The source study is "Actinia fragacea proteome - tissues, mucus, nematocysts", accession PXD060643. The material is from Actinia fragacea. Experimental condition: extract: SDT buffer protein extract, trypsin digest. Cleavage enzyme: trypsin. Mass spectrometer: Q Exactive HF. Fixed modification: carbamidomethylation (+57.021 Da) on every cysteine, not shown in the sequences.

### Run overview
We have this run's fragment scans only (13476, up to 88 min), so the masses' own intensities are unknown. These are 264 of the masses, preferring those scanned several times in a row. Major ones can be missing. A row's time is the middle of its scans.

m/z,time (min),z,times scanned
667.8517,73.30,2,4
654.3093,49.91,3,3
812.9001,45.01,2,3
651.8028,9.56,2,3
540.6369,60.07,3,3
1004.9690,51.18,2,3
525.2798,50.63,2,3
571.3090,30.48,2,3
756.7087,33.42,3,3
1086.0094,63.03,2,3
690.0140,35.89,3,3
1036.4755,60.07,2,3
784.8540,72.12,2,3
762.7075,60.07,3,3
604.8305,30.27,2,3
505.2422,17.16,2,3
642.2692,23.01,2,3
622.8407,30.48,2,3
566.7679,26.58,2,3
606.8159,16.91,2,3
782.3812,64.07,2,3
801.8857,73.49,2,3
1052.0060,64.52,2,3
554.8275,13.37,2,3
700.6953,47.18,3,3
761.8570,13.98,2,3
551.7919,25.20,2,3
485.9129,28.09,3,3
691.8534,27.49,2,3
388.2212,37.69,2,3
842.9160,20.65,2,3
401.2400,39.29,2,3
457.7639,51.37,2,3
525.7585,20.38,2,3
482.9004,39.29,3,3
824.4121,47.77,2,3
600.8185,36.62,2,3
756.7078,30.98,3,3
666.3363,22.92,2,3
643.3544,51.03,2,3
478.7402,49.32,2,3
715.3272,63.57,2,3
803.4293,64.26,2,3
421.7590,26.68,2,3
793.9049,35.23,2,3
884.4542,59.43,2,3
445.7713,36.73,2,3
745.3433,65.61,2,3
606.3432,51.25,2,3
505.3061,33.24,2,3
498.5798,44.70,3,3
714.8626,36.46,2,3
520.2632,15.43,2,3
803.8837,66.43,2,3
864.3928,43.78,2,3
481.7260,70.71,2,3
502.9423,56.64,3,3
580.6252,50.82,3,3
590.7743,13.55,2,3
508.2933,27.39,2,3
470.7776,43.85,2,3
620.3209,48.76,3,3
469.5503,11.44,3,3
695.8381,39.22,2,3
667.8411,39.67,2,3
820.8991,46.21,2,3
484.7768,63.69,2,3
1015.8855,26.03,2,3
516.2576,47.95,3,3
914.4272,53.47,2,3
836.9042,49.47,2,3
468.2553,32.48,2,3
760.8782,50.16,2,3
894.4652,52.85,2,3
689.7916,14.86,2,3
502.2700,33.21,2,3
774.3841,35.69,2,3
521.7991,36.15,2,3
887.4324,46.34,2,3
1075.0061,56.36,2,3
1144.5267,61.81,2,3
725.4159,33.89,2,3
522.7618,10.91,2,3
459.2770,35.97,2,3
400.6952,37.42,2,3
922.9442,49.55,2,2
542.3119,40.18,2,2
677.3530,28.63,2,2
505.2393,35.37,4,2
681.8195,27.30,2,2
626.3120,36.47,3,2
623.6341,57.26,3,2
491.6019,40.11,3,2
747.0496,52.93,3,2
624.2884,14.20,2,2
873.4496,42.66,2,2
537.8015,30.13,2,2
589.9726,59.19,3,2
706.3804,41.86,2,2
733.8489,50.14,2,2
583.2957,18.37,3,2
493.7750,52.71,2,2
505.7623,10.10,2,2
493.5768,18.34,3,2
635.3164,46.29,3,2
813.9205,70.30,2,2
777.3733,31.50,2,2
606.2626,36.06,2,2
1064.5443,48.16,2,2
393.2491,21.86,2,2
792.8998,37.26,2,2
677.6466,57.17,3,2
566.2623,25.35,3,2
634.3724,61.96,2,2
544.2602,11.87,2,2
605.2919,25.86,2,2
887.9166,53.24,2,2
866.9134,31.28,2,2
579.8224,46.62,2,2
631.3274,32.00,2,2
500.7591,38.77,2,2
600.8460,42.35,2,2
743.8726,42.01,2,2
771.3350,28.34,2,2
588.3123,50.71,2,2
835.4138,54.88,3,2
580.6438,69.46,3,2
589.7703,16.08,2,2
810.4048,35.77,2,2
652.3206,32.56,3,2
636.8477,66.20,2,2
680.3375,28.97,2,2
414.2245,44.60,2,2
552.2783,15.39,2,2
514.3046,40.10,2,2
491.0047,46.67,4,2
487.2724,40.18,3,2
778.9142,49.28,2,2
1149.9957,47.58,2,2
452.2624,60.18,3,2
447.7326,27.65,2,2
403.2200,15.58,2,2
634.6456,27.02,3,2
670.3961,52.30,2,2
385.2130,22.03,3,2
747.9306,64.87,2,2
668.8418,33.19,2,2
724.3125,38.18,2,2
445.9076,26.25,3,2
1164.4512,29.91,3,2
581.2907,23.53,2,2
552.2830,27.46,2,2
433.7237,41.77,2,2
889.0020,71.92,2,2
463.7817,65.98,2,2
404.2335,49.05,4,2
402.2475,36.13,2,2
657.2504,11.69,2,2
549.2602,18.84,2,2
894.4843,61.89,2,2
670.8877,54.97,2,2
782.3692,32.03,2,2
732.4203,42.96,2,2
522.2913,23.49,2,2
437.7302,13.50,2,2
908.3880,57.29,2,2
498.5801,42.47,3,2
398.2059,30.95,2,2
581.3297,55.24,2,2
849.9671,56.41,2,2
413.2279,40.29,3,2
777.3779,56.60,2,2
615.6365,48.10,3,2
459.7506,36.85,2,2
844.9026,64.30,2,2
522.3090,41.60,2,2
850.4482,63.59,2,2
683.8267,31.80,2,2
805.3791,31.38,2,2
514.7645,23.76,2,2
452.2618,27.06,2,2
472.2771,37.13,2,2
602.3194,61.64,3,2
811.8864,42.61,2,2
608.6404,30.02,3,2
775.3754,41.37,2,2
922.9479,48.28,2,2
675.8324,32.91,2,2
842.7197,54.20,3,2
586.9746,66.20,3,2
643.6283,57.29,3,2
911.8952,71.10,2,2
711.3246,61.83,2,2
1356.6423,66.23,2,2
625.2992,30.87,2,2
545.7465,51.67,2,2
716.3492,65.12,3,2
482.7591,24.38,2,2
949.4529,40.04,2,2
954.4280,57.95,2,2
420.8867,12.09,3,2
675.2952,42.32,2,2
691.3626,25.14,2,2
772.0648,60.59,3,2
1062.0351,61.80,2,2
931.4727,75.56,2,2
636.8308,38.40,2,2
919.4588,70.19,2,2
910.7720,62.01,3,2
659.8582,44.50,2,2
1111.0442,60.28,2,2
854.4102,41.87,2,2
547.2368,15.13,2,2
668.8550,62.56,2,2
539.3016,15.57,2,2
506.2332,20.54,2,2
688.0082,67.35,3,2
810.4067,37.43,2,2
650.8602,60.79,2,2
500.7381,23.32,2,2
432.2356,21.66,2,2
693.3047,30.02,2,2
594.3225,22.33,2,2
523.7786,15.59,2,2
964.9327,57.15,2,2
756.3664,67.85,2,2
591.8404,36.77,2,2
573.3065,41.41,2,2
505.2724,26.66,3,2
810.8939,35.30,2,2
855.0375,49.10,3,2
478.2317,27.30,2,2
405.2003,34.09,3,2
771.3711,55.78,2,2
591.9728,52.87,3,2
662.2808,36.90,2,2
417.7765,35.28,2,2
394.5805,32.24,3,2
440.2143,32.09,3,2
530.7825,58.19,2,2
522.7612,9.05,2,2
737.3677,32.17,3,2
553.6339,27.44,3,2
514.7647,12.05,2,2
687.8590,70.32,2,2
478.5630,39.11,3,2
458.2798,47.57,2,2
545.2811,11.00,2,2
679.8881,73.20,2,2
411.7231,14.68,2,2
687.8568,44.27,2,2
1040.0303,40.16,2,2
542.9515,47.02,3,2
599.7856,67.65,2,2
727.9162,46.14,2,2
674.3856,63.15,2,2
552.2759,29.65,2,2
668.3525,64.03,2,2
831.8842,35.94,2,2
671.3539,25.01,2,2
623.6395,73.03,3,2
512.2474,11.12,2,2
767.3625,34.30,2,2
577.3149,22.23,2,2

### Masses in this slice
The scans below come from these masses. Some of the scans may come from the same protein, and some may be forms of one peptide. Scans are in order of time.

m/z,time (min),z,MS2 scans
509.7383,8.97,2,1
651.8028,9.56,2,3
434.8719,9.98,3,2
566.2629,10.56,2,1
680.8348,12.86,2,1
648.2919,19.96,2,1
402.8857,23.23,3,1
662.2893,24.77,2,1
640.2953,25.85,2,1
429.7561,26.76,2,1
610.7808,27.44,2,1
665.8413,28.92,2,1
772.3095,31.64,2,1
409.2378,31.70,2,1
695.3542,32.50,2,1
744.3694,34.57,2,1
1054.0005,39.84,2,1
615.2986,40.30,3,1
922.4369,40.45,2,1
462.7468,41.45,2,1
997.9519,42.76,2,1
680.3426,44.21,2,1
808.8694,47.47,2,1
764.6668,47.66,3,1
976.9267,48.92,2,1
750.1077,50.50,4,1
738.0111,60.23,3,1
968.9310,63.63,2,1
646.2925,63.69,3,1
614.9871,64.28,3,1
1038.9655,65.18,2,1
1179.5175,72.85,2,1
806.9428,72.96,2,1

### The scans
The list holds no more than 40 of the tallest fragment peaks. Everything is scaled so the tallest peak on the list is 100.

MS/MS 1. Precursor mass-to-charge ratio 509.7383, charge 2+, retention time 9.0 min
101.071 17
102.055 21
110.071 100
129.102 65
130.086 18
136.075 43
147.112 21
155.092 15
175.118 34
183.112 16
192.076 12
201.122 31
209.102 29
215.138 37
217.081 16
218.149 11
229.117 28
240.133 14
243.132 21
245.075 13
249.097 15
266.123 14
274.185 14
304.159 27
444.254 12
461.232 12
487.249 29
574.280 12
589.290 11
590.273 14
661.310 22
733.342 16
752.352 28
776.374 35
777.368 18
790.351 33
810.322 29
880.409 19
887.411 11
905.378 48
Peak annotations: [(147.112, "y1 +K"), (218.149, "y2 +A"), (461.232, "y4 +NE"), (590.273, "y5 +E"), (661.310, "y6 +A"), (790.351, "y7 +E"), (905.378, "y8 +D"), (229.117, "b2 +LD"), (129.102, "y1-H2O"), (130.086, "y1-NH3"), (201.122, "a2"), (102.055, "E immonium")]
Likeliest peptide: LDEAENEAK
Probability: 99%
Alternative assignments: n/a

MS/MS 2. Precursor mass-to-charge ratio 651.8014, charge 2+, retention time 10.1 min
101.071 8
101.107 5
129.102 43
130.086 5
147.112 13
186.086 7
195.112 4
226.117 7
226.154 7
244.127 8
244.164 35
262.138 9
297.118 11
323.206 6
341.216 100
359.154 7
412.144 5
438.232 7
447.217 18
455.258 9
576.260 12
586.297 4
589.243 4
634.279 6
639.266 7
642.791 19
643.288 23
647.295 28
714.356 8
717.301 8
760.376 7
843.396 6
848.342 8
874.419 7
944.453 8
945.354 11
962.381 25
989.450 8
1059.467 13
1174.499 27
Peak annotations: [(147.112, "y1 +K"), (244.164, "y2 +P"), (341.216, "y3 +P"), (455.258, "y4 +N"), (586.297, "y5 +M"), (714.356, "y6 +Q"), (843.396, "y7 +E"), (944.453, "y8 +T"), (1059.467, "y9 +D"), (1174.499, "y10 +D"), (244.127, "b2 +KD"), (359.154, "b3 +D"), (589.243, "b5 +TE"), (717.301, "b6 +Q"), (848.342, "b7 +M"), (962.381, "b8 +N"), (129.102, "y1-H2O"), (130.086, "y1-NH3"), (226.154, "y2-H2O"), (323.206, "y3-H2O"), (438.232, "y4-NH3"), (226.117, "b2-H2O"), (945.354, "b8-NH3"), (101.107, "a1"), (642.791, "p-H2O++"), (643.288, "p-NH3++"), (195.112, "internal PP"), (101.071, "Q immonium")]
Likeliest peptide: KDDTEQMNPPK
Probability: 99%
Alternative assignments: n/a

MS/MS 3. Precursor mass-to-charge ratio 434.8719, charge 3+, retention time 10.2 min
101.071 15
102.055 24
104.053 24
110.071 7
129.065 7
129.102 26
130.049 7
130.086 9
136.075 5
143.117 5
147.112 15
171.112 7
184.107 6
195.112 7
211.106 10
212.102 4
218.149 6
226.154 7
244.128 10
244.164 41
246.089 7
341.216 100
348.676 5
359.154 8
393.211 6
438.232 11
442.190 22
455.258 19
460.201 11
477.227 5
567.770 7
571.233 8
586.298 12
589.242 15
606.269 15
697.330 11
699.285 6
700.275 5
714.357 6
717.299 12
Same neutral mass as scan 2, in a different charge state and at about the same time. Shared peaks include scan 2's b5, b6, y1, y2, y3, y4, y5 and y6.
Peak annotations: [(147.112, "y1 +K"), (244.164, "y2 +P"), (341.216, "y3 +P"), (171.112, "y3++"), (455.258, "y4 +N"), (586.298, "y5 +M"), (714.357, "y6 +Q"), (244.128, "b2 +KD"), (359.154, "b3 +D"), (460.201, "b4 +T"), (589.242, "b5 +E"), (717.299, "b6 +Q"), (129.102, "y1-H2O"), (130.086, "y1-NH3"), (226.154, "y2-H2O"), (438.232, "y4-NH3"), (697.330, "y6-NH3"), (442.190, "b4-H2O"), (571.233, "b5-H2O"), (699.285, "b6-H2O"), (700.275, "b6-NH3"), (184.107, "internal NP-CO"), (195.112, "internal PP"), (212.102, "internal NP"), (246.089, "internal MN"), (101.071, "Q immonium"), (102.055, "E immonium"), (104.053, "M immonium")]
Likeliest peptide: KDDTEQMNPPK
Probability: 99%
Alternative assignments: n/a

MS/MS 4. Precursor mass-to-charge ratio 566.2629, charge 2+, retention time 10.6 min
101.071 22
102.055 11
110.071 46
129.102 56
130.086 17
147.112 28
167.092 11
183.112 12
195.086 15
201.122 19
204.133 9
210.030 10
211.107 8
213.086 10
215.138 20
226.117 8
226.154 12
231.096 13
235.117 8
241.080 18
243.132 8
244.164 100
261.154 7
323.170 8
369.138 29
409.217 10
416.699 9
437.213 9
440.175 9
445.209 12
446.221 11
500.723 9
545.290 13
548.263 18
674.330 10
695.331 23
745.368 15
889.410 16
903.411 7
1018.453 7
Peak annotations: [(147.112, "y1 +K"), (244.164, "y2 +P"), (446.221, "y4 +SD"), (545.290, "y5 +V"), (674.330, "y6 +E"), (745.368, "y7 +A"), (437.213, "y8++ +Q"), (129.102, "y1-H2O"), (130.086, "y1-NH3"), (226.154, "y2-H2O"), (241.080, "b2-H2O"), (369.138, "b3-H2O"), (440.175, "b4-H2O"), (102.055, "a1"), (231.096, "a2"), (213.086, "internal DP"), (101.071, "Q immonium")]
Likeliest peptide: EEQAEVSDPK
Probability: 99%
Alternative assignments: n/a
Looks chimeric with: IEGHFGETNK (2+, m/z 566.28): b2 243.132, y2 261.154, y5 548.263, y6 695.331, y8 889.410, y9 1018.453

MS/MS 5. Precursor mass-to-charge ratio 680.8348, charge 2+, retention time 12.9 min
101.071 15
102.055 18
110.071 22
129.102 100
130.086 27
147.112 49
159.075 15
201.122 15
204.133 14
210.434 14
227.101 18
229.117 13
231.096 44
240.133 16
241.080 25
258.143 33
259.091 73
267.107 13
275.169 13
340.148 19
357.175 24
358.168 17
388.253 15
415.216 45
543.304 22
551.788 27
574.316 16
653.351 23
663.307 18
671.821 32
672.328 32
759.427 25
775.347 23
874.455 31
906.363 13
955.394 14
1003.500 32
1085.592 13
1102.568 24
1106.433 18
Peak annotations: [(147.112, "y1 +K"), (275.169, "y2 +Q"), (388.253, "y3 +I"), (574.316, "y5 +AD"), (759.427, "y7 +GK"), (874.455, "y8 +D"), (1003.500, "y9 +E"), (1102.568, "y10 +V"), (551.788, "y10++"), (259.091, "b2 +EE"), (129.102, "y1-H2O"), (130.086, "y1-NH3"), (258.143, "y2-NH3"), (241.080, "b2-H2O"), (340.148, "b3-H2O"), (955.394, "b9-H2O"), (102.055, "a1"), (231.096, "a2"), (671.821, "p-H2O++"), (201.122, "internal EV-CO"), (229.117, "internal EV"), (357.175, "internal DIQ"), (101.071, "Q immonium"), (672.328, "p-H2O++ M+1")]
Likeliest peptide: EEVEDGKADIQK
Probability: 99%
Alternative assignments: n/a

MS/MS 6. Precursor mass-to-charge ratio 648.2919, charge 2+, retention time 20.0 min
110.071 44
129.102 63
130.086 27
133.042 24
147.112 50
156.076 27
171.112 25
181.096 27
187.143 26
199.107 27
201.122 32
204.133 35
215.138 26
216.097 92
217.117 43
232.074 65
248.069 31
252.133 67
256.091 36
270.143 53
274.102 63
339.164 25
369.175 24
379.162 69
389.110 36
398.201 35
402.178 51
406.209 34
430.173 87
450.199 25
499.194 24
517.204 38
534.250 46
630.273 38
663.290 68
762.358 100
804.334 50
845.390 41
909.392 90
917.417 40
Peak annotations: [(147.112, "y1 +K"), (204.133, "y2 +G"), (534.250, "y5 +TND"), (663.290, "y6 +E"), (762.358, "y7 +V"), (909.392, "y8 +M[+15.9949]"), (274.102, "b3 +GDT"), (129.102, "y1-H2O"), (130.086, "y1-NH3"), (845.390, "y8-CH4SO"), (256.091, "b3-H2O"), (369.175, "b4-H2O")]
Likeliest peptide: GDTLM[+15.9949]VETNDGK
Probability: 99%
Alternative assignments: n/a

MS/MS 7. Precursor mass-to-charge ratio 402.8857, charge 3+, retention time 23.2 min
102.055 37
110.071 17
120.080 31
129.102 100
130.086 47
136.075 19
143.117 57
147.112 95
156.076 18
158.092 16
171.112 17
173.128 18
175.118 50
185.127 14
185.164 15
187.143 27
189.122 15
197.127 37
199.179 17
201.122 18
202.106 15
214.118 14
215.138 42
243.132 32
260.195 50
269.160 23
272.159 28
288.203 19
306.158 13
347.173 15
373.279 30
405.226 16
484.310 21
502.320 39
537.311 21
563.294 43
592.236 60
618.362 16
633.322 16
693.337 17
Peak annotations: [(147.112, "y1 +K"), (260.195, "y2 +I"), (373.279, "y3 +I"), (187.143, "y3++"), (502.320, "y4 +E"), (592.236, "b5"), (129.102, "y1-H2O"), (130.086, "y1-NH3"), (484.310, "y4-H2O"), (102.055, "E immonium")]
Likeliest peptide: KTCSDLEIIK
Probability: 99%
Alternative assignments: n/a

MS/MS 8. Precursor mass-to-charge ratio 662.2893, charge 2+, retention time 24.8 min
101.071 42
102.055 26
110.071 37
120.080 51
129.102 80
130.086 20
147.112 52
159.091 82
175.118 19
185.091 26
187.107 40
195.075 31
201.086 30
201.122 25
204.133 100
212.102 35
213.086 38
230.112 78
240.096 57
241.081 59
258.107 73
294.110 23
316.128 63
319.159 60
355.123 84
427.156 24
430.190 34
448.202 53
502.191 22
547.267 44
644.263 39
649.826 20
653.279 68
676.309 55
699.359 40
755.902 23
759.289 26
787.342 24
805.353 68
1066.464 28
Peak annotations: [(147.112, "y1 +K"), (204.133, "y2 +G"), (319.159, "y3 +D"), (448.202, "y4 +E"), (547.267, "y5 +V"), (676.309, "y6 +E"), (805.353, "y7 +E"), (1066.464, "y9 +NF"), (258.107, "b2 +QE"), (129.102, "y1-H2O"), (130.086, "y1-NH3"), (187.107, "y2-NH3"), (430.190, "y4-H2O"), (787.342, "y7-H2O"), (240.096, "b2-H2O"), (241.081, "b2-NH3"), (355.123, "b3-NH3"), (502.191, "b4-NH3"), (759.289, "b6-H2O"), (101.071, "a1"), (230.112, "a2"), (653.279, "p-H2O++"), (102.055, "E immonium"), (120.080, "F immonium")]
Likeliest peptide: QENFEEVEDGK
Probability: 99%
Alternative assignments: n/a

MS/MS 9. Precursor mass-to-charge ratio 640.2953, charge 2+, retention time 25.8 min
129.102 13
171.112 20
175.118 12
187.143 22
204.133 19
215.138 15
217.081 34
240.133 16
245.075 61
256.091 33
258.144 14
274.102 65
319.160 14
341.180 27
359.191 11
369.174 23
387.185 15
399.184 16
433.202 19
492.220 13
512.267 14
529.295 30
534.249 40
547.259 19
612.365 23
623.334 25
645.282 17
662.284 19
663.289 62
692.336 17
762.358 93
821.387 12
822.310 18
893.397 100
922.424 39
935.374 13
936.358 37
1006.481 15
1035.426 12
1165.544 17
Compared with scan 6, this peptide measures about 15.99 Da lighter. The peaks in common include scan 6's b3, y2, y5, y6 and y7. Moved by the same mass: that scan's y8 to 893.397.
Peak annotations: [(204.133, "y2 +GK"), (319.160, "y3 +D"), (433.202, "y4 +N"), (534.249, "y5 +T"), (663.289, "y6 +E"), (762.358, "y7 +V"), (893.397, "y8 +M"), (1006.481, "y9 +L"), (274.102, "b3 +GDT"), (387.185, "b4 +L"), (129.102, "y1-H2O"), (645.282, "y6-H2O"), (256.091, "b3-H2O"), (369.174, "b4-H2O"), (359.191, "a4"), (187.143, "internal TL-CO"), (215.138, "internal TL"), (217.081, "internal DT")]
Likeliest peptide: GDTLMVETNDGK
Probability: 99%
Alternative assignments: n/a

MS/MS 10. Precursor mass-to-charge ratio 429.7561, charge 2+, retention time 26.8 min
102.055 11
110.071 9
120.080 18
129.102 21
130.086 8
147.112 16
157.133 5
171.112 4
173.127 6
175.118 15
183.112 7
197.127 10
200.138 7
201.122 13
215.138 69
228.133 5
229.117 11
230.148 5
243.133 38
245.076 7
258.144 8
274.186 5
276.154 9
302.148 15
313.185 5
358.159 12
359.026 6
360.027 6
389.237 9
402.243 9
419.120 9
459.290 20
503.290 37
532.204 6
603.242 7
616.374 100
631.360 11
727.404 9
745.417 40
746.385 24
Peak annotations: [(175.118, "y1 +R"), (274.186, "y2 +V"), (402.243, "y3 +Q"), (503.290, "y4 +T"), (616.374, "y5 +L"), (745.417, "y6 +E"), (243.133, "b2 +LE"), (727.404, "y6-H2O"), (215.138, "a2"), (200.138, "internal QV-CO"), (228.133, "internal QV"), (102.055, "E immonium")]
Likeliest peptide: LELTQVR
Probability: 99%
Alternative assignments: n/a

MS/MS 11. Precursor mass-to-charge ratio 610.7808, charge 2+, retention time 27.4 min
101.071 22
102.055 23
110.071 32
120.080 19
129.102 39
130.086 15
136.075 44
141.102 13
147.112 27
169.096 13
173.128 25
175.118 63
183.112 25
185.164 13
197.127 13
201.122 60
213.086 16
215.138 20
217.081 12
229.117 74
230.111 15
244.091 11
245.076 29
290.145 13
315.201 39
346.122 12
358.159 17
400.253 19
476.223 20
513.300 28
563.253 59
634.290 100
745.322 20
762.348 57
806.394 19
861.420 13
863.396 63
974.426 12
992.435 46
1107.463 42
Peak annotations: [(175.118, "y1 +R"), (290.145, "y2 +D"), (476.223, "y3 +W"), (563.253, "y4 +S"), (634.290, "y5 +A"), (762.348, "y6 +Q"), (863.396, "y7 +T"), (992.435, "y8 +E"), (1107.463, "y9 +D"), (229.117, "b2 +LD"), (358.159, "b3 +E"), (974.426, "y8-H2O"), (201.122, "a2"), (217.081, "internal DE-CO"), (230.111, "internal TQ"), (245.076, "internal DE"), (346.122, "internal DET"), (101.071, "Q immonium"), (102.055, "E immonium")]
Likeliest peptide: LDETQASWDR
Probability: 99%
Alternative assignments: n/a

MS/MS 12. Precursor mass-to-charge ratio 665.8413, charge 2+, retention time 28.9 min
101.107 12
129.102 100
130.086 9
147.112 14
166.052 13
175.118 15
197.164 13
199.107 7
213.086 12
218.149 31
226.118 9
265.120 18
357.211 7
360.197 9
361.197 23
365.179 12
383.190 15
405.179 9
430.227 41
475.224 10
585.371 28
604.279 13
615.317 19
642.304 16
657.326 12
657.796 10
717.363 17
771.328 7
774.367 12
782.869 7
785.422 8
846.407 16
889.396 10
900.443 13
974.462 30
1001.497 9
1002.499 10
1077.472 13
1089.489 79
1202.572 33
Peak annotations: [(175.118, "y1 +R"), (361.197, "y2 +W"), (604.279, "y4 +NE"), (717.363, "y5 +I"), (846.407, "y6 +E"), (974.462, "y7 +Q"), (1089.489, "y8 +D"), (1202.572, "y9 +I"), (357.211, "b3 +KID"), (101.107, "a1"), (657.326, "p-NH3++")]
Likeliest peptide: KIDQEINEWR
Probability: 99%
Alternative assignments: n/a

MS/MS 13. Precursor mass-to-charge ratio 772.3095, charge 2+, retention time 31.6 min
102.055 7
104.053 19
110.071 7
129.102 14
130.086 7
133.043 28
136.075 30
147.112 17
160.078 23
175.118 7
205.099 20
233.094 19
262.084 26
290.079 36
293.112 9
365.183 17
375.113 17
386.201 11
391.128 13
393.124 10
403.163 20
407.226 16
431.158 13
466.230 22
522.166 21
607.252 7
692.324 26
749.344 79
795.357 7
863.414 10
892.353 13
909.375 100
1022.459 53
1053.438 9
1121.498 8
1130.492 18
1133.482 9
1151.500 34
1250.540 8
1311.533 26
Peak annotations: [(147.112, "y1 +K"), (365.183, "y3 +SM"), (466.230, "y4 +T"), (692.324, "y6 +PE"), (749.344, "y7 +G"), (909.375, "y8 +C"), (1022.459, "y9 +L"), (1151.500, "y10 +E"), (1311.533, "y11 +C"), (233.094, "b2 +MT"), (393.124, "b3 +C"), (522.166, "b4 +E"), (129.102, "y1-H2O"), (130.086, "y1-NH3"), (892.353, "y8-NH3"), (1133.482, "y10-H2O"), (375.113, "b3-H2O"), (205.099, "a2"), (262.084, "internal TC"), (290.079, "internal CE"), (391.128, "internal TCE"), (403.163, "internal CEL"), (102.055, "E immonium"), (104.053, "M immonium"), (133.043, "C(cam) immonium")]
Likeliest peptide: MTCELCGPETSMK
Probability: 90%
Alternative assignments: n/a

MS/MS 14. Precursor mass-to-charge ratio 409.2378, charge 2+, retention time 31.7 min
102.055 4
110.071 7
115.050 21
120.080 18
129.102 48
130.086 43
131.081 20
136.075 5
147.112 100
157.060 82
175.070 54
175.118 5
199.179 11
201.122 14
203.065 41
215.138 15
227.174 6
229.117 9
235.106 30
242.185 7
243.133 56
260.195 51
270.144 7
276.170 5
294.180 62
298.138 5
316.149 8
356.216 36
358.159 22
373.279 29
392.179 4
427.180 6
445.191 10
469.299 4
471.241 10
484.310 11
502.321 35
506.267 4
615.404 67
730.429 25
Against scan 7, the neutral mass is about 389.17 Da lighter. Recurring here: that scan's y1, y2, y3 and y4. Moved by the same mass: scan 7's b5 to 203.065 (b2 here).
Peak annotations: [(147.112, "y1 +K"), (260.195, "y2 +I"), (373.279, "y3 +I"), (502.321, "y4 +E"), (615.404, "y5 +L"), (730.429, "y6 +D"), (203.065, "b2 +SD"), (316.149, "b3 +L"), (445.191, "b4 +E"), (129.102, "y1-H2O"), (130.086, "y1-NH3"), (242.185, "y2-H2O"), (484.310, "y4-H2O"), (298.138, "b3-H2O"), (427.180, "b4-H2O"), (175.070, "a2"), (199.179, "internal II-CO"), (201.122, "internal DL-CO"), (215.138, "internal LE-CO"), (227.174, "internal II"), (229.117, "internal DL"), (243.133, "internal LE"), (356.216, "internal LEI"), (358.159, "internal DLE"), (469.299, "internal LEII"), (471.241, "internal DLEI"), (102.055, "E immonium")]
Likeliest peptide: SDLEIIK
Probability: 99%
Alternative assignments: n/a

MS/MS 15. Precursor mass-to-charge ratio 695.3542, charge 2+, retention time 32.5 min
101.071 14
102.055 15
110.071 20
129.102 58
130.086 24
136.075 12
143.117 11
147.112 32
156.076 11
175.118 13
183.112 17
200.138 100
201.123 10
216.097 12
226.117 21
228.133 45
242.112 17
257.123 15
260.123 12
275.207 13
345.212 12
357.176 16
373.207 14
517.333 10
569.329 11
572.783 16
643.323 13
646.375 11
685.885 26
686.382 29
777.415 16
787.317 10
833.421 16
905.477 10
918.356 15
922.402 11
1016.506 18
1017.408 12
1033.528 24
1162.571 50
Peak annotations: [(147.112, "y1 +K"), (275.207, "y2 +K"), (517.333, "y4 +EL"), (646.375, "y5 +E"), (777.415, "y6 +M"), (905.477, "y7 +Q"), (1033.528, "y8 +Q"), (1162.571, "y9 +E"), (228.133, "b2 +NL"), (357.176, "b3 +E"), (129.102, "y1-H2O"), (130.086, "y1-NH3"), (1016.506, "y8-NH3"), (572.783, "y9-H2O++"), (200.138, "a2"), (257.123, "internal QQ"), (101.071, "Q immonium"), (102.055, "E immonium")]
Likeliest peptide: NLEQQMEELKK
Probability: 99%
Alternative assignments: n/a

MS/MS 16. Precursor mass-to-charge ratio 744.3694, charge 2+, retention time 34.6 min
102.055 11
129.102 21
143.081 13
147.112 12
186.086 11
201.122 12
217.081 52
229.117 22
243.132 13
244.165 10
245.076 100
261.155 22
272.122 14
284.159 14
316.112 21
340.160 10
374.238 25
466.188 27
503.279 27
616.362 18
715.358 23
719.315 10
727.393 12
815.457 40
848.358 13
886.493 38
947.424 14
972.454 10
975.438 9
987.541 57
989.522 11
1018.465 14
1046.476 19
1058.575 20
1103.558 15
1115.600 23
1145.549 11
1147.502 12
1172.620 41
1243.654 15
Peak annotations: [(147.112, "y1 +K"), (261.155, "y2 +N"), (374.238, "y3 +L"), (503.279, "y4 +E"), (616.362, "y5 +L"), (815.457, "y7 +AQ"), (886.493, "y8 +A"), (987.541, "y9 +T"), (1058.575, "y10 +A"), (1115.600, "y11 +G"), (1172.620, "y12 +G"), (1243.654, "y13 +A"), (245.076, "b2 +DE"), (316.112, "b3 +A"), (129.102, "y1-H2O"), (727.393, "y6-NH3"), (217.081, "a2"), (143.081, "internal AA"), (186.086, "internal AGG"), (243.132, "internal LE"), (102.055, "E immonium")]
Likeliest peptide: DEAGGATAAQLELNK
Probability: 99%
Alternative assignments: n/a

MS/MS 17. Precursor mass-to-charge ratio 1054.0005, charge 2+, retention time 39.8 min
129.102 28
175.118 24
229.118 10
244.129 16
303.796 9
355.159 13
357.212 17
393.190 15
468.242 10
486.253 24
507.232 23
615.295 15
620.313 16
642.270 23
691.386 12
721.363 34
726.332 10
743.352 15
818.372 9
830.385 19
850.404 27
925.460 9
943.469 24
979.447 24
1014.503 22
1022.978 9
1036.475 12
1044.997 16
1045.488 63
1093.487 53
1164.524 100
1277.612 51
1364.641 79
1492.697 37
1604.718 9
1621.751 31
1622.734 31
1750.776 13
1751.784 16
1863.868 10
Peak annotations: [(175.118, "y1 +R"), (393.190, "y3 +SM"), (507.232, "y4 +N"), (620.313, "y5 +I"), (721.363, "y6 +T"), (850.404, "y7 +E"), (979.447, "y8 +E"), (1093.487, "y9 +N"), (1164.524, "y10 +A"), (1277.612, "y11 +L"), (1364.641, "y12 +S"), (1492.697, "y13 +Q"), (1621.751, "y14 +E"), (1750.776, "y15 +E"), (1863.868, "y16 +L"), (244.129, "b2 +KD"), (357.212, "b3 +L"), (486.253, "b4 +E"), (615.295, "b5 +E"), (743.352, "b6 +Q"), (830.385, "b7 +S"), (943.469, "b8 +L"), (1014.503, "b9 +A"), (1604.718, "y14-NH3"), (468.242, "b4-H2O"), (726.332, "b6-NH3"), (925.460, "b8-H2O"), (1044.997, "p-H2O++"), (1045.488, "p-NH3++"), (229.118, "internal DL"), (1751.784, "y15 M+1")]
Likeliest peptide: KDLEEQSLANEETINSMR
Probability: 99%
Alternative assignments: n/a

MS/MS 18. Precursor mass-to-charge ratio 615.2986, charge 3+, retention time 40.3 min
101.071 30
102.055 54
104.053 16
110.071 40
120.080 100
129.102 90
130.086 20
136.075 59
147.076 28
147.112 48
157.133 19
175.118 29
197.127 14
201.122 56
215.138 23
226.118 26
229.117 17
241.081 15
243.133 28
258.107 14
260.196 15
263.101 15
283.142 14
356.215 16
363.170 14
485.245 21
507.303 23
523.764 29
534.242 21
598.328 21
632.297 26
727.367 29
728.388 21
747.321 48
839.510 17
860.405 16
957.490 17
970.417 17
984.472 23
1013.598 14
Peak annotations: [(175.118, "y1 +R"), (632.297, "y5"), (747.321, "y6 +D"), (860.405, "y7 +L"), (485.245, "b4"), (598.328, "b5 +L"), (727.367, "b6 +E"), (984.472, "b8 +QE"), (101.071, "Q immonium"), (102.055, "E immonium")]
Likeliest peptide: ARQELEQELDDLNDR
Probability: 99%
Alternative assignments: n/a

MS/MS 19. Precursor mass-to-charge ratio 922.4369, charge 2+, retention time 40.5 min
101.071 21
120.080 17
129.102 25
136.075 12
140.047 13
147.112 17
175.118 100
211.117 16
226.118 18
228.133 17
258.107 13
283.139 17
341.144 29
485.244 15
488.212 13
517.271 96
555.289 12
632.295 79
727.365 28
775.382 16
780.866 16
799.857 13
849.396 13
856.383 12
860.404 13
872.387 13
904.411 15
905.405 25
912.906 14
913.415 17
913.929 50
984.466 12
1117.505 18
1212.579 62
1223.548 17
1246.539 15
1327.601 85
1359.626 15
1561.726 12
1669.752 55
Same neutral mass as scan 18, at another charge and at about the same time. Shared peaks include scan 18's b4, b6, b8, y1, y5 and y7.
Peak annotations: [(175.118, "y1 +R"), (517.271, "y4 +LND"), (632.295, "y5 +D"), (860.404, "y7 +LD"), (1117.505, "y9 +QE"), (1246.539, "y10 +E"), (1359.626, "y11 +L"), (485.244, "b4"), (727.365, "b6 +LE"), (984.466, "b8 +QE"), (1212.579, "b10 +LD"), (1327.601, "b11 +D"), (1669.752, "b14 +LND"), (799.857, "y13-H2O++"), (211.117, "b2-NH3"), (913.929, "p-NH3++"), (228.133, "internal LN"), (258.107, "internal QE"), (101.071, "Q immonium")]
Likeliest peptide: ARQELEQELDDLNDR
Probability: 90%
Alternative assignments: n/a

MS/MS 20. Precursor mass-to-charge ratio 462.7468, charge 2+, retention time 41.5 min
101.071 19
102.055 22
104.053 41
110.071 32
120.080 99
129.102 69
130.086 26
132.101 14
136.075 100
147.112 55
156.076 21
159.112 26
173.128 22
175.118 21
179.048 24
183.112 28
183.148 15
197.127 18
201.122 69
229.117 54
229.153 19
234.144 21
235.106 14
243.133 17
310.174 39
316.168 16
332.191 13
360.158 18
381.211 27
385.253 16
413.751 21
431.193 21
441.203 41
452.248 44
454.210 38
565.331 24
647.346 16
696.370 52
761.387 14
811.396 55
Peak annotations: [(147.112, "y1 +K"), (310.174, "y2 +Y"), (381.211, "y3 +A"), (452.248, "y4 +A"), (565.331, "y5 +L"), (696.370, "y6 +M"), (811.396, "y7 +D"), (229.117, "b2 +LD"), (360.158, "b3 +M"), (129.102, "y1-H2O"), (130.086, "y1-NH3"), (201.122, "a2"), (235.106, "internal AY"), (316.168, "internal MLA"), (431.193, "internal DMLA"), (104.053, "M immonium"), (136.075, "Y immonium")]
Likeliest peptide: LDMLAAYK
Probability: 99%
Alternative assignments: n/a

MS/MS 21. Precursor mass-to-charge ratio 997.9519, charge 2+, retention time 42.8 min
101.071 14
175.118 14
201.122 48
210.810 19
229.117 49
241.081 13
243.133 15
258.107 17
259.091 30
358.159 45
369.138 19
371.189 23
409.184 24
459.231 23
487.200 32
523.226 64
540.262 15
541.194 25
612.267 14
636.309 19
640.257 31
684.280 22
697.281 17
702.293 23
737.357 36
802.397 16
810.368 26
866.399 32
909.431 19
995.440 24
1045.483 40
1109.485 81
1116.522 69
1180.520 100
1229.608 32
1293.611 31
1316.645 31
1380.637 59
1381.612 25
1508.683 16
Peak annotations: [(175.118, "y1 +R"), (409.184, "y3 +SM[+15.9949]"), (523.226, "y4 +N"), (636.309, "y5 +I"), (737.357, "y6 +T"), (866.399, "y7 +E"), (995.440, "y8 +E"), (1109.485, "y9 +N"), (1180.520, "y10 +A"), (1293.611, "y11 +L"), (1380.637, "y12 +S"), (1508.683, "y13 +Q"), (229.117, "b2 +DL"), (358.159, "b3 +E"), (487.200, "b4 +E"), (702.293, "b6 +QS"), (459.231, "y4-CH4SO"), (802.397, "y7-CH4SO"), (1045.483, "y9-CH4SO"), (1116.522, "y10-CH4SO"), (1229.608, "y11-CH4SO"), (1316.645, "y12-CH4SO"), (810.368, "y14-H2O++"), (684.280, "b6-H2O"), (201.122, "a2"), (241.081, "internal EE-H2O"), (243.133, "internal LE"), (258.107, "internal EQ"), (259.091, "internal EE"), (101.071, "Q immonium")]
Likeliest peptide: DLEEQSLANEETINSM[+15.9949]R
Probability: 99%
Alternative assignments: n/a

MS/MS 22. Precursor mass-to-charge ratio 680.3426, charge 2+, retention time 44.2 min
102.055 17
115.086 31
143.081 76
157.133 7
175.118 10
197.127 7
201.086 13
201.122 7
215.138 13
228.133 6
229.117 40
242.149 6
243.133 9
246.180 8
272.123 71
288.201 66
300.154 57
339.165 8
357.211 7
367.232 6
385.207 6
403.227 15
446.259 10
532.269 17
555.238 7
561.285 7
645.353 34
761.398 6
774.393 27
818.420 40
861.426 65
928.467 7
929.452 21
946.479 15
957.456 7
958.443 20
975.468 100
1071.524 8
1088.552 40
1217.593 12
Peak annotations: [(175.118, "y1 +R"), (288.201, "y2 +L"), (403.227, "y3 +D"), (532.269, "y4 +E"), (645.353, "y5 +L"), (774.393, "y6 +E"), (861.426, "y7 +S"), (975.468, "y8 +N"), (1088.552, "y9 +L"), (1217.593, "y10 +E"), (143.081, "b2 +AA"), (272.123, "b3 +E"), (385.207, "b4 +L"), (958.443, "y8-NH3"), (1071.524, "y9-NH3"), (115.086, "a2"), (357.211, "a4"), (201.086, "internal AE"), (201.122, "internal DL-CO"), (215.138, "internal EL-CO"), (228.133, "internal LN"), (229.117, "internal DL"), (243.133, "internal EL"), (102.055, "E immonium")]
Likeliest peptide: AAELNSELEDLR
Probability: 99%
Alternative assignments: n/a

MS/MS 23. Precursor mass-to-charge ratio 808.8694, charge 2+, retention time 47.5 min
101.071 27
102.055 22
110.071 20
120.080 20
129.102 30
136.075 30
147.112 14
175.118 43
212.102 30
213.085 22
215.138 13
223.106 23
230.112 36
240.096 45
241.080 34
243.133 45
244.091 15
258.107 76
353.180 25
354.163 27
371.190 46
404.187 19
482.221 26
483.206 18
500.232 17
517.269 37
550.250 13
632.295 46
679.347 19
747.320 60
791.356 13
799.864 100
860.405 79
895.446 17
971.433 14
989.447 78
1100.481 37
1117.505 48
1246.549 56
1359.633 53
Compared with scan 19, the neutral mass is about 227.13 Da lighter. The peaks in common include scan 19's y1, y4, y5, y7, y9, y10 and y11. Shifted by that mass: that scan's b4 to 258.107 (b2 here), b6 to 500.232 (b4 here).
Peak annotations: [(175.118, "y1 +R"), (404.187, "y3 +ND"), (517.269, "y4 +L"), (632.295, "y5 +D"), (747.320, "y6 +D"), (860.405, "y7 +L"), (989.447, "y8 +E"), (1117.505, "y9 +Q"), (1246.549, "y10 +E"), (1359.633, "y11 +L"), (258.107, "b2 +QE"), (371.190, "b3 +L"), (500.232, "b4 +E"), (971.433, "y8-H2O"), (550.250, "y9-H2O++"), (240.096, "b2-H2O"), (241.080, "b2-NH3"), (353.180, "b3-H2O"), (354.163, "b3-NH3"), (482.221, "b4-H2O"), (483.206, "b4-NH3"), (101.071, "a1"), (230.112, "a2"), (799.864, "p-H2O++"), (215.138, "internal EL-CO"), (243.133, "internal EL"), (102.055, "E immonium")]
Likeliest peptide: QELEQELDDLNDR
Probability: 99%
Alternative assignments: n/a

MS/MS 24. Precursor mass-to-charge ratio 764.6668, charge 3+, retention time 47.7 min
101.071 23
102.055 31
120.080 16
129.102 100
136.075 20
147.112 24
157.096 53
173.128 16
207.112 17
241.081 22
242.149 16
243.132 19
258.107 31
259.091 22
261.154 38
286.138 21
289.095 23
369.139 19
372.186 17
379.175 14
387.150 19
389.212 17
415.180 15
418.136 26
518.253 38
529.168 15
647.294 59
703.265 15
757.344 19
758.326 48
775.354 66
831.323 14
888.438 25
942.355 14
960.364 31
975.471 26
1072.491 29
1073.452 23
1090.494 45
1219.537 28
Peak annotations: [(147.112, "y1 +K"), (261.154, "y2 +N"), (389.212, "y3 +Q"), (518.253, "y4 +E"), (647.294, "y5 +E"), (775.354, "y6 +Q"), (888.438, "y7 +L"), (975.471, "y8 +S"), (1090.494, "y9 +D"), (1219.537, "y10 +E"), (157.096, "b2 +GV"), (286.138, "b3 +E"), (415.180, "b4 +E"), (703.265, "b6 +QC"), (831.323, "b7 +Q"), (960.364, "b8 +E"), (1073.452, "b9 +L"), (372.186, "y3-NH3"), (757.344, "y6-H2O"), (758.326, "y6-NH3"), (379.175, "y6-H2O++"), (1072.491, "y9-H2O"), (942.355, "b8-H2O"), (129.102, "a2"), (241.081, "internal EE-H2O"), (242.149, "internal LQ"), (243.132, "internal EL"), (258.107, "internal EQ"), (259.091, "internal EE"), (289.095, "internal QC"), (369.139, "internal EEQ-H2O"), (387.150, "internal EEQ"), (418.136, "internal EQC"), (101.071, "Q immonium"), (102.055, "E immonium")]
Likeliest peptide: GVEEQCQELEDSLQEEQNK
Probability: 99%
Alternative assignments: n/a

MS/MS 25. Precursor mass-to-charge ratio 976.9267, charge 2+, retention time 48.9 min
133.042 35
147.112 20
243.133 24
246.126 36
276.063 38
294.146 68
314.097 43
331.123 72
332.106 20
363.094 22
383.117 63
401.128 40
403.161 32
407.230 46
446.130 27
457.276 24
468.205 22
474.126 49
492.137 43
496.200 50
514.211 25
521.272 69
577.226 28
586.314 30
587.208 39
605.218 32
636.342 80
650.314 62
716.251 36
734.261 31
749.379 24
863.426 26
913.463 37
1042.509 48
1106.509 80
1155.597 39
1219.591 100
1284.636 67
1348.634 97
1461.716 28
Peak annotations: [(147.112, "y1 +K"), (294.146, "y2 +M[+15.9949]"), (407.230, "y3 +L"), (521.272, "y4 +N"), (650.314, "y5 +E"), (749.379, "y6 +V"), (863.426, "y7 +N"), (1106.509, "y9 +EN"), (1219.591, "y10 +L"), (1348.634, "y11 +E"), (1461.716, "y12 +I"), (332.106, "b3 +ESD"), (492.137, "b4 +C"), (605.218, "b5 +I"), (734.261, "b6 +E"), (457.276, "y4-CH4SO"), (586.314, "y5-CH4SO"), (913.463, "y8-CH4SO"), (1042.509, "y9-CH4SO"), (1155.597, "y10-CH4SO"), (1284.636, "y11-CH4SO"), (314.097, "b3-H2O"), (474.126, "b4-H2O"), (587.208, "b5-H2O"), (716.251, "b6-H2O"), (577.226, "a5"), (243.133, "internal IE"), (276.063, "internal DC"), (363.094, "internal SDC"), (403.161, "internal CIE"), (133.042, "C(cam) immonium")]
Likeliest peptide: ESDCIELENNVENLM[+15.9949]K
Probability: 90%
Alternative assignments: n/a

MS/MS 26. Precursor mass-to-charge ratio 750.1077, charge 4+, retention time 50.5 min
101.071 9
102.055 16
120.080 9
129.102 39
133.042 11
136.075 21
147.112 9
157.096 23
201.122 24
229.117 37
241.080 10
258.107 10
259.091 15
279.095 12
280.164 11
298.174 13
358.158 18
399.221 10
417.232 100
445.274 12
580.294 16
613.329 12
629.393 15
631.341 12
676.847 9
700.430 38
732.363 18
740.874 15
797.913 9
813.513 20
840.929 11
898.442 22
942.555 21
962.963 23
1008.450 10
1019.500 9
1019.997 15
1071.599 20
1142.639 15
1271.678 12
Peak annotations: [(147.112, "y1 +K"), (676.847, "y11++"), (740.874, "y12++ +Q"), (840.929, "y14++ +SL"), (898.442, "y15++ +D"), (962.963, "y16++ +E"), (1019.500, "y17++ +L"), (157.096, "b2 +GV"), (732.363, "y12-NH3++"), (129.102, "a2"), (358.158, "internal VEE"), (101.071, "Q immonium"), (102.055, "E immonium"), (133.042, "C(cam) immonium"), (1019.997, "y17++ M+1")]
Likeliest peptide: GVEEQCQELEDSLQEEQNKVNHLNK
Probability: 90%
Alternative assignments: n/a

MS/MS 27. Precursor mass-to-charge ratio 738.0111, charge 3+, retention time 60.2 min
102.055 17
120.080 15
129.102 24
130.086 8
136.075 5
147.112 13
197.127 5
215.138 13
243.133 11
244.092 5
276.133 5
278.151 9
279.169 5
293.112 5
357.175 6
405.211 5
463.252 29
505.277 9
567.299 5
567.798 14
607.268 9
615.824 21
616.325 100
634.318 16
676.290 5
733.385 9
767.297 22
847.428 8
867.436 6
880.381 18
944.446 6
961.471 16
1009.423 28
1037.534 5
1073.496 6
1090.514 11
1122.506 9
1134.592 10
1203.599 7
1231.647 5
Peak annotations: [(147.112, "y1 +K"), (278.151, "y2 +M"), (505.277, "y4 +NL"), (634.318, "y5 +E"), (733.385, "y6 +V"), (847.428, "y7 +N"), (961.471, "y8 +N"), (1090.514, "y9 +E"), (1203.599, "y10 +L"), (405.211, "b3 +KFE"), (607.268, "b5 +SD"), (767.297, "b6 +C"), (880.381, "b7 +I"), (1009.423, "b8 +E"), (1122.506, "b9 +L"), (129.102, "y1-H2O"), (130.086, "y1-NH3"), (944.446, "y8-NH3"), (1073.496, "y9-NH3"), (215.138, "internal IE-CO"), (243.133, "internal IE"), (244.092, "internal EN"), (357.175, "internal LEN"), (102.055, "E immonium"), (120.080, "F immonium")]
Likeliest peptide: KFESDCIELENNVENLMK
Probability: 99%
Alternative assignments: n/a

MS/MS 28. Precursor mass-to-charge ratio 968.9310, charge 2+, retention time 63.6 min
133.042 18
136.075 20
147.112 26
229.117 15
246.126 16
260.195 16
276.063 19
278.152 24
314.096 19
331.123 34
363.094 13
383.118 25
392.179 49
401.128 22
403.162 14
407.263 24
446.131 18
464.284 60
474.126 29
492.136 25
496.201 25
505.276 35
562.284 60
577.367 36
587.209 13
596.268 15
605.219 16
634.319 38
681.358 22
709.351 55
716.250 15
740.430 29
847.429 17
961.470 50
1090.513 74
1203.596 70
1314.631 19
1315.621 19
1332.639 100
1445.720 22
Against scan 25, the neutral mass is about 15.99 Da lighter. The peaks in common include scan 25's b4, b5 and y1. Moved by the same mass: scan 25's y2 to 278.152, y4 to 505.276, y5 to 634.319, y7 to 847.429, y9 to 1090.513.
Peak annotations: [(147.112, "y1 +K"), (278.152, "y2 +M"), (505.276, "y4 +NL"), (634.319, "y5 +E"), (847.429, "y7 +NV"), (961.470, "y8 +N"), (1090.513, "y9 +E"), (1203.596, "y10 +L"), (1332.639, "y11 +E"), (1445.720, "y12 +I"), (492.136, "b4"), (605.219, "b5 +I"), (1314.631, "y11-H2O"), (1315.621, "y11-NH3"), (314.096, "b3-H2O"), (474.126, "b4-H2O"), (587.209, "b5-H2O"), (716.250, "b6-H2O"), (229.117, "internal VE"), (276.063, "internal DC"), (363.094, "internal SDC"), (403.162, "internal CIE"), (133.042, "C(cam) immonium")]
Likeliest peptide: ESDCIELENNVENLMK
Probability: 99%
Alternative assignments: n/a

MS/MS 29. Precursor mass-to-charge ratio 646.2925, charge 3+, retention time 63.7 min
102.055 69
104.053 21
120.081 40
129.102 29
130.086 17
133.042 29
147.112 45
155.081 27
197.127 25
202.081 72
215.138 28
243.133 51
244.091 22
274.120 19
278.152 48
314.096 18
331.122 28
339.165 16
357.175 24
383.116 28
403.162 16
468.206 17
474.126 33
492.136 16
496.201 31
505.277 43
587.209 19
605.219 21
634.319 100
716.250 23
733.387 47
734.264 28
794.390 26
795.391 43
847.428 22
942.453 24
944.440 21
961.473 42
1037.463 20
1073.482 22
Same neutral mass as scan 28, in a different charge state and at about the same time. Shared peaks include scan 28's b4, b5, y1, y2, y4, y5, y7 and y8.
Peak annotations: [(147.112, "y1 +K"), (278.152, "y2 +M"), (505.277, "y4 +NL"), (634.319, "y5 +E"), (733.387, "y6 +V"), (847.428, "y7 +N"), (961.473, "y8 +N"), (492.136, "b4"), (605.219, "b5 +I"), (734.264, "b6 +E"), (129.102, "y1-H2O"), (130.086, "y1-NH3"), (944.440, "y8-NH3"), (1073.482, "y9-NH3"), (314.096, "b3-H2O"), (474.126, "b4-H2O"), (587.209, "b5-H2O"), (716.250, "b6-H2O"), (102.055, "a1"), (215.138, "internal IE-CO"), (243.133, "internal IE"), (244.091, "internal EN"), (274.120, "internal CI"), (339.165, "internal LEN-H2O"), (357.175, "internal LEN"), (403.162, "internal CIE"), (104.053, "M immonium"), (133.042, "C(cam) immonium")]
Likeliest peptide: ESDCIELENNVENLMK
Probability: 99%
Alternative assignments: n/a

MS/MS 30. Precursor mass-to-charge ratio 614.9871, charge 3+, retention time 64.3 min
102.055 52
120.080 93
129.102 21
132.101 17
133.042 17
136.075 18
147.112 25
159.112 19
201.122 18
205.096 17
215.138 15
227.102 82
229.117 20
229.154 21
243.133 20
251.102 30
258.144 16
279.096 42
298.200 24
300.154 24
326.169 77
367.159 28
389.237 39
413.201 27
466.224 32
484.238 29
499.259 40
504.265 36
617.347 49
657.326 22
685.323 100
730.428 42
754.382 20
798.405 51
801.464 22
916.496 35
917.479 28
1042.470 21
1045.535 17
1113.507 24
Peak annotations: [(147.112, "y1 +K"), (389.237, "y3 +LE"), (504.265, "y4 +D"), (617.347, "y5 +I"), (730.428, "y6 +L"), (801.464, "y7 +A"), (916.496, "y8 +D"), (1045.535, "y9 +E"), (499.259, "b4"), (685.323, "b6 +GE"), (798.405, "b7 +L"), (1042.470, "b9 +ED"), (1113.507, "b10 +A"), (129.102, "y1-H2O"), (258.144, "y2-H2O"), (657.326, "a6"), (300.154, "internal GEL"), (102.055, "E immonium")]
Likeliest peptide: NRLN[+0.9840]GELEDALIDLEK
Probability: 90%
Alternative assignments: N[+0.9840]RLNGELEDALIDLEK - 10%
These differ only in where the modification sits.

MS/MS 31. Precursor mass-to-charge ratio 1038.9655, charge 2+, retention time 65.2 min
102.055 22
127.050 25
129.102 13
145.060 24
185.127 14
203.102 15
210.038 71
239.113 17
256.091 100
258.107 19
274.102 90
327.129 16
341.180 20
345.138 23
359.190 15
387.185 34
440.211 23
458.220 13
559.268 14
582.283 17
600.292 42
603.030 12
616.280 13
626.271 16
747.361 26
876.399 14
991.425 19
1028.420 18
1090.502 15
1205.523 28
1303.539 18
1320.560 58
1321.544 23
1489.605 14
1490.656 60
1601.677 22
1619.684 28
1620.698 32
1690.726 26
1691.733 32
Peak annotations: [(600.292, "y5"), (747.361, "y6 +F"), (876.399, "y7 +E"), (991.425, "y8 +D"), (1090.502, "y9 +V"), (1205.523, "y10 +D"), (1320.560, "y11 +D"), (1490.656, "y13 +GI"), (1619.684, "y14 +E"), (1690.726, "y15 +A"), (145.060, "b2 +GS"), (274.102, "b3 +E"), (387.185, "b4 +I"), (458.220, "b5 +A"), (582.283, "y5-H2O"), (1601.677, "y14-H2O"), (127.050, "b2-H2O"), (256.091, "b3-H2O"), (440.211, "b5-H2O"), (626.271, "b7-H2O"), (359.190, "a4"), (185.127, "internal IA"), (203.102, "internal TT"), (239.113, "internal HT"), (258.107, "internal AEG"), (102.055, "E immonium"), (1620.698, "y14 M+1"), (1691.733, "y15 M+1")]
Likeliest peptide: GSEIAEGIDDVDEFHTTEL
Probability: 99%
Alternative assignments: n/a

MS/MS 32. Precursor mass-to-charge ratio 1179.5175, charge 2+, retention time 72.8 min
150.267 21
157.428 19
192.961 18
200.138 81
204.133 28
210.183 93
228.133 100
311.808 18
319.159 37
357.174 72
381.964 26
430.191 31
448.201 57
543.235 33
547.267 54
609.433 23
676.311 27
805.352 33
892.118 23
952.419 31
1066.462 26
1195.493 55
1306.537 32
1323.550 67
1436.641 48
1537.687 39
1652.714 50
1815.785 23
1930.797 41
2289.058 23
Compared with scan 8, the neutral mass is about 1034.46 Da heavier. Shared peaks include scan 8's y2, y3, y4, y5, y6, y7 and y9.
Peak annotations: [(204.133, "y2 +GK"), (319.159, "y3 +D"), (448.201, "y4 +E"), (547.267, "y5 +V"), (676.311, "y6 +E"), (805.352, "y7 +E"), (952.419, "y8 +F"), (1066.462, "y9 +N"), (1195.493, "y10 +E"), (1323.550, "y11 +Q"), (1436.641, "y12 +L"), (1537.687, "y13 +T"), (1652.714, "y14 +D"), (1815.785, "y15 +Y"), (1930.797, "y16 +D"), (228.133, "b2 +NL"), (357.174, "b3 +E"), (543.235, "b5 +AD"), (430.191, "y4-H2O"), (1306.537, "y11-NH3"), (200.138, "a2")]
Likeliest peptide: NLEADYDTLQENFEEVEDGK
Probability: 99%
Alternative assignments: n/a

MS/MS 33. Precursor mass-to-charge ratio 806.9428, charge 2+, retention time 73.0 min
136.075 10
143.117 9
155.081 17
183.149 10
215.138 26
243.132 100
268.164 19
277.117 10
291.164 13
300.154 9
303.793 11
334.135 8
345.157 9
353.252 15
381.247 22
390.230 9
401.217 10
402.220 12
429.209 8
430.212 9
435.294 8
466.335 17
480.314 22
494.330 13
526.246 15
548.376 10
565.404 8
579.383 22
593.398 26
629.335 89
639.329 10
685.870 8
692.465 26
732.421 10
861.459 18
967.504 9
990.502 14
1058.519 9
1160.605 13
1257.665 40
Peak annotations: [(291.164, "y3 +GSK"), (390.230, "y4 +V"), (732.421, "y7 +LTQ"), (861.459, "y8 +E"), (990.502, "y9 +E"), (1160.605, "y11 +GL"), (1257.665, "y12 +P"), (629.335, "y12++"), (685.870, "y13++ +I"), (243.132, "b2 +LE"), (215.138, "a2"), (155.081, "internal PG"), (268.164, "internal IPG"), (300.154, "internal GLE"), (381.247, "internal IPGL"), (526.246, "internal PGLEE"), (639.329, "internal PGLEEL")]
Likeliest peptide: LEIPGLEELTQVGSK
Probability: 99%
Alternative assignments: n/a

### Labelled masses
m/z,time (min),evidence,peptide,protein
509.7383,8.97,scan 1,LDEAENEAK,"Myosin heavy chain, striated muscle-like isoform X1 (A0A6P8IE54)"
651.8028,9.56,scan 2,KDDTEQMNPPK,"Myosin heavy chain, striated muscle-like isoform X1 (A0A6P8IE54)"
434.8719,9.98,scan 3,KDDTEQMNPPK,"Myosin heavy chain, striated muscle-like isoform X1 (A0A6P8IE54)"
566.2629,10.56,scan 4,EEQAEVSDPK,"Myosin heavy chain, striated muscle-like isoform X1 (A0A6P8IE54)"
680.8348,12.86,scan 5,EEVEDGKADIQK,"Myosin heavy chain, striated muscle-like isoform X1 (A0A6P8IE54)"
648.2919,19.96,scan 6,GDTLM[+15.9949]VETNDGK,"Myosin heavy chain, striated muscle-like isoform X1 (A0A6P8IE54)"
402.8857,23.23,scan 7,KTCSDLEIIK,"Myosin heavy chain, striated muscle-like isoform X1 (A0A6P8IE54)"
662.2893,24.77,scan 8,QENFEEVEDGK,"Myosin heavy chain, striated muscle-like isoform X1 (A0A6P8IE54)"
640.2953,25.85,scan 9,GDTLMVETNDGK,"Myosin heavy chain, striated muscle-like isoform X1 (A0A6P8IE54)"
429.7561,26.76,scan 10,LELTQVR,"Myosin heavy chain, striated muscle-like isoform X1 (A0A6P8IE54)"
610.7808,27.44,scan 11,LDETQASWDR,"Myosin heavy chain, striated muscle-like isoform X1 (A0A6P8IE54)"
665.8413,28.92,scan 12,KIDQEINEWR,"Myosin heavy chain, striated muscle-like isoform X1 (A0A6P8IE54)"
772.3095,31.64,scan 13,MTCELCGPETSMK,Uncharacterized protein LOC116291117 (A0A6P8HCD2)
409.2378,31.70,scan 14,SDLEIIK,"Myosin heavy chain, striated muscle-like isoform X1 (A0A6P8IE54)"
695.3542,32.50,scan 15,NLEQQMEELKK,"Myosin heavy chain, striated muscle-like isoform X1 (A0A6P8IE54)"
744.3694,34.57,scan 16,DEAGGATAAQLELNK,"Myosin heavy chain, striated muscle-like isoform X1 (A0A6P8IE54)"
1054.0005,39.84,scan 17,KDLEEQSLANEETINSMR,"Myosin heavy chain, striated muscle-like isoform X1 (A0A6P8IE54)"
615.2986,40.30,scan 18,ARQELEQELDDLNDR,"Myosin heavy chain, striated muscle-like isoform X1 (A0A6P8IE54)"
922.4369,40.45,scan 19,ARQELEQELDDLNDR,"Myosin heavy chain, striated muscle-like isoform X1 (A0A6P8IE54)"
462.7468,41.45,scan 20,LDMLAAYK,beta-N-acetylhexosaminidase (A0A6P8IC66)
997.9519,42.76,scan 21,DLEEQSLANEETINSM[+15.9949]R,"Myosin heavy chain, striated muscle-like isoform X1 (A0A6P8IE54)"
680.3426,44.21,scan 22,AAELNSELEDLR,"Myosin heavy chain, striated muscle-like isoform X1 (A0A6P8IE54)"
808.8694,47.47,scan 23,QELEQELDDLNDR,"Myosin heavy chain, striated muscle-like isoform X1 (A0A6P8IE54)"
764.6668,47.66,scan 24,GVEEQCQELEDSLQEEQNK,"Myosin heavy chain, striated muscle-like isoform X1 (A0A6P8IE54)"
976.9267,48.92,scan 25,ESDCIELENNVENLM[+15.9949]K,"Myosin heavy chain, striated muscle-like isoform X1 (A0A6P8IE54)"
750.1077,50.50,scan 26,GVEEQCQELEDSLQEEQNKVNHLNK,"Myosin heavy chain, striated muscle-like isoform X1 (A0A6P8IE54)"
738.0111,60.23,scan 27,KFESDCIELENNVENLMK,"Myosin heavy chain, striated muscle-like isoform X1 (A0A6P8IE54)"
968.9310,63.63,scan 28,ESDCIELENNVENLMK,"Myosin heavy chain, striated muscle-like isoform X1 (A0A6P8IE54)"
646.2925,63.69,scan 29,ESDCIELENNVENLMK,"Myosin heavy chain, striated muscle-like isoform X1 (A0A6P8IE54)"
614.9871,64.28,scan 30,NRLN[+0.9840]GELEDALIDLEK (site uncertain),"Myosin heavy chain, striated muscle-like isoform X1 (A0A6P8IE54)"
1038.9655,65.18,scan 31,GSEIAEGIDDVDEFHTTEL,"Myosin heavy chain, striated muscle-like isoform X1 (A0A6P8IE54)"
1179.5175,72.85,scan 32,NLEADYDTLQENFEEVEDGK,"Myosin heavy chain, striated muscle-like isoform X1 (A0A6P8IE54)"
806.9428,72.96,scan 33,LEIPGLEELTQVGSK,beta-N-acetylhexosaminidase (A0A6P8IC66)

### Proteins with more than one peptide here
- Scans 1, 2, 3, 4, 5, 6, 7, 8, 9, 10, 11, 12, 14, 15, 16, 17, 18, 19, 21, 22, 23, 24, 25, 26, 27, 28, 29, 30, 31 and 32: 25 peptides of Myosin heavy chain, striated muscle-like isoform X1 (LOC116299520, A0A6P8IE54, Actinia tenebrosa). These scans cover residues 51-62, 68-78, 313-331, 367-376, 988-1012, 1021-1030, 1125-1139, 1141-1155, 1166-1183, 1258-1267, 1297-1307, 1325-1349, 1409-1424, 1438-1447, 1553-1559, 1607-1624, 1668-1679 and 1731-1739 of its 1948 residues.
- Scans 20 and 33: 2 peptides of beta-N-acetylhexosaminidase (LOC116300354, A0A6P8IC66, Actinia tenebrosa). These scans cover residues 363-370 and 386-400 of its 892 residues.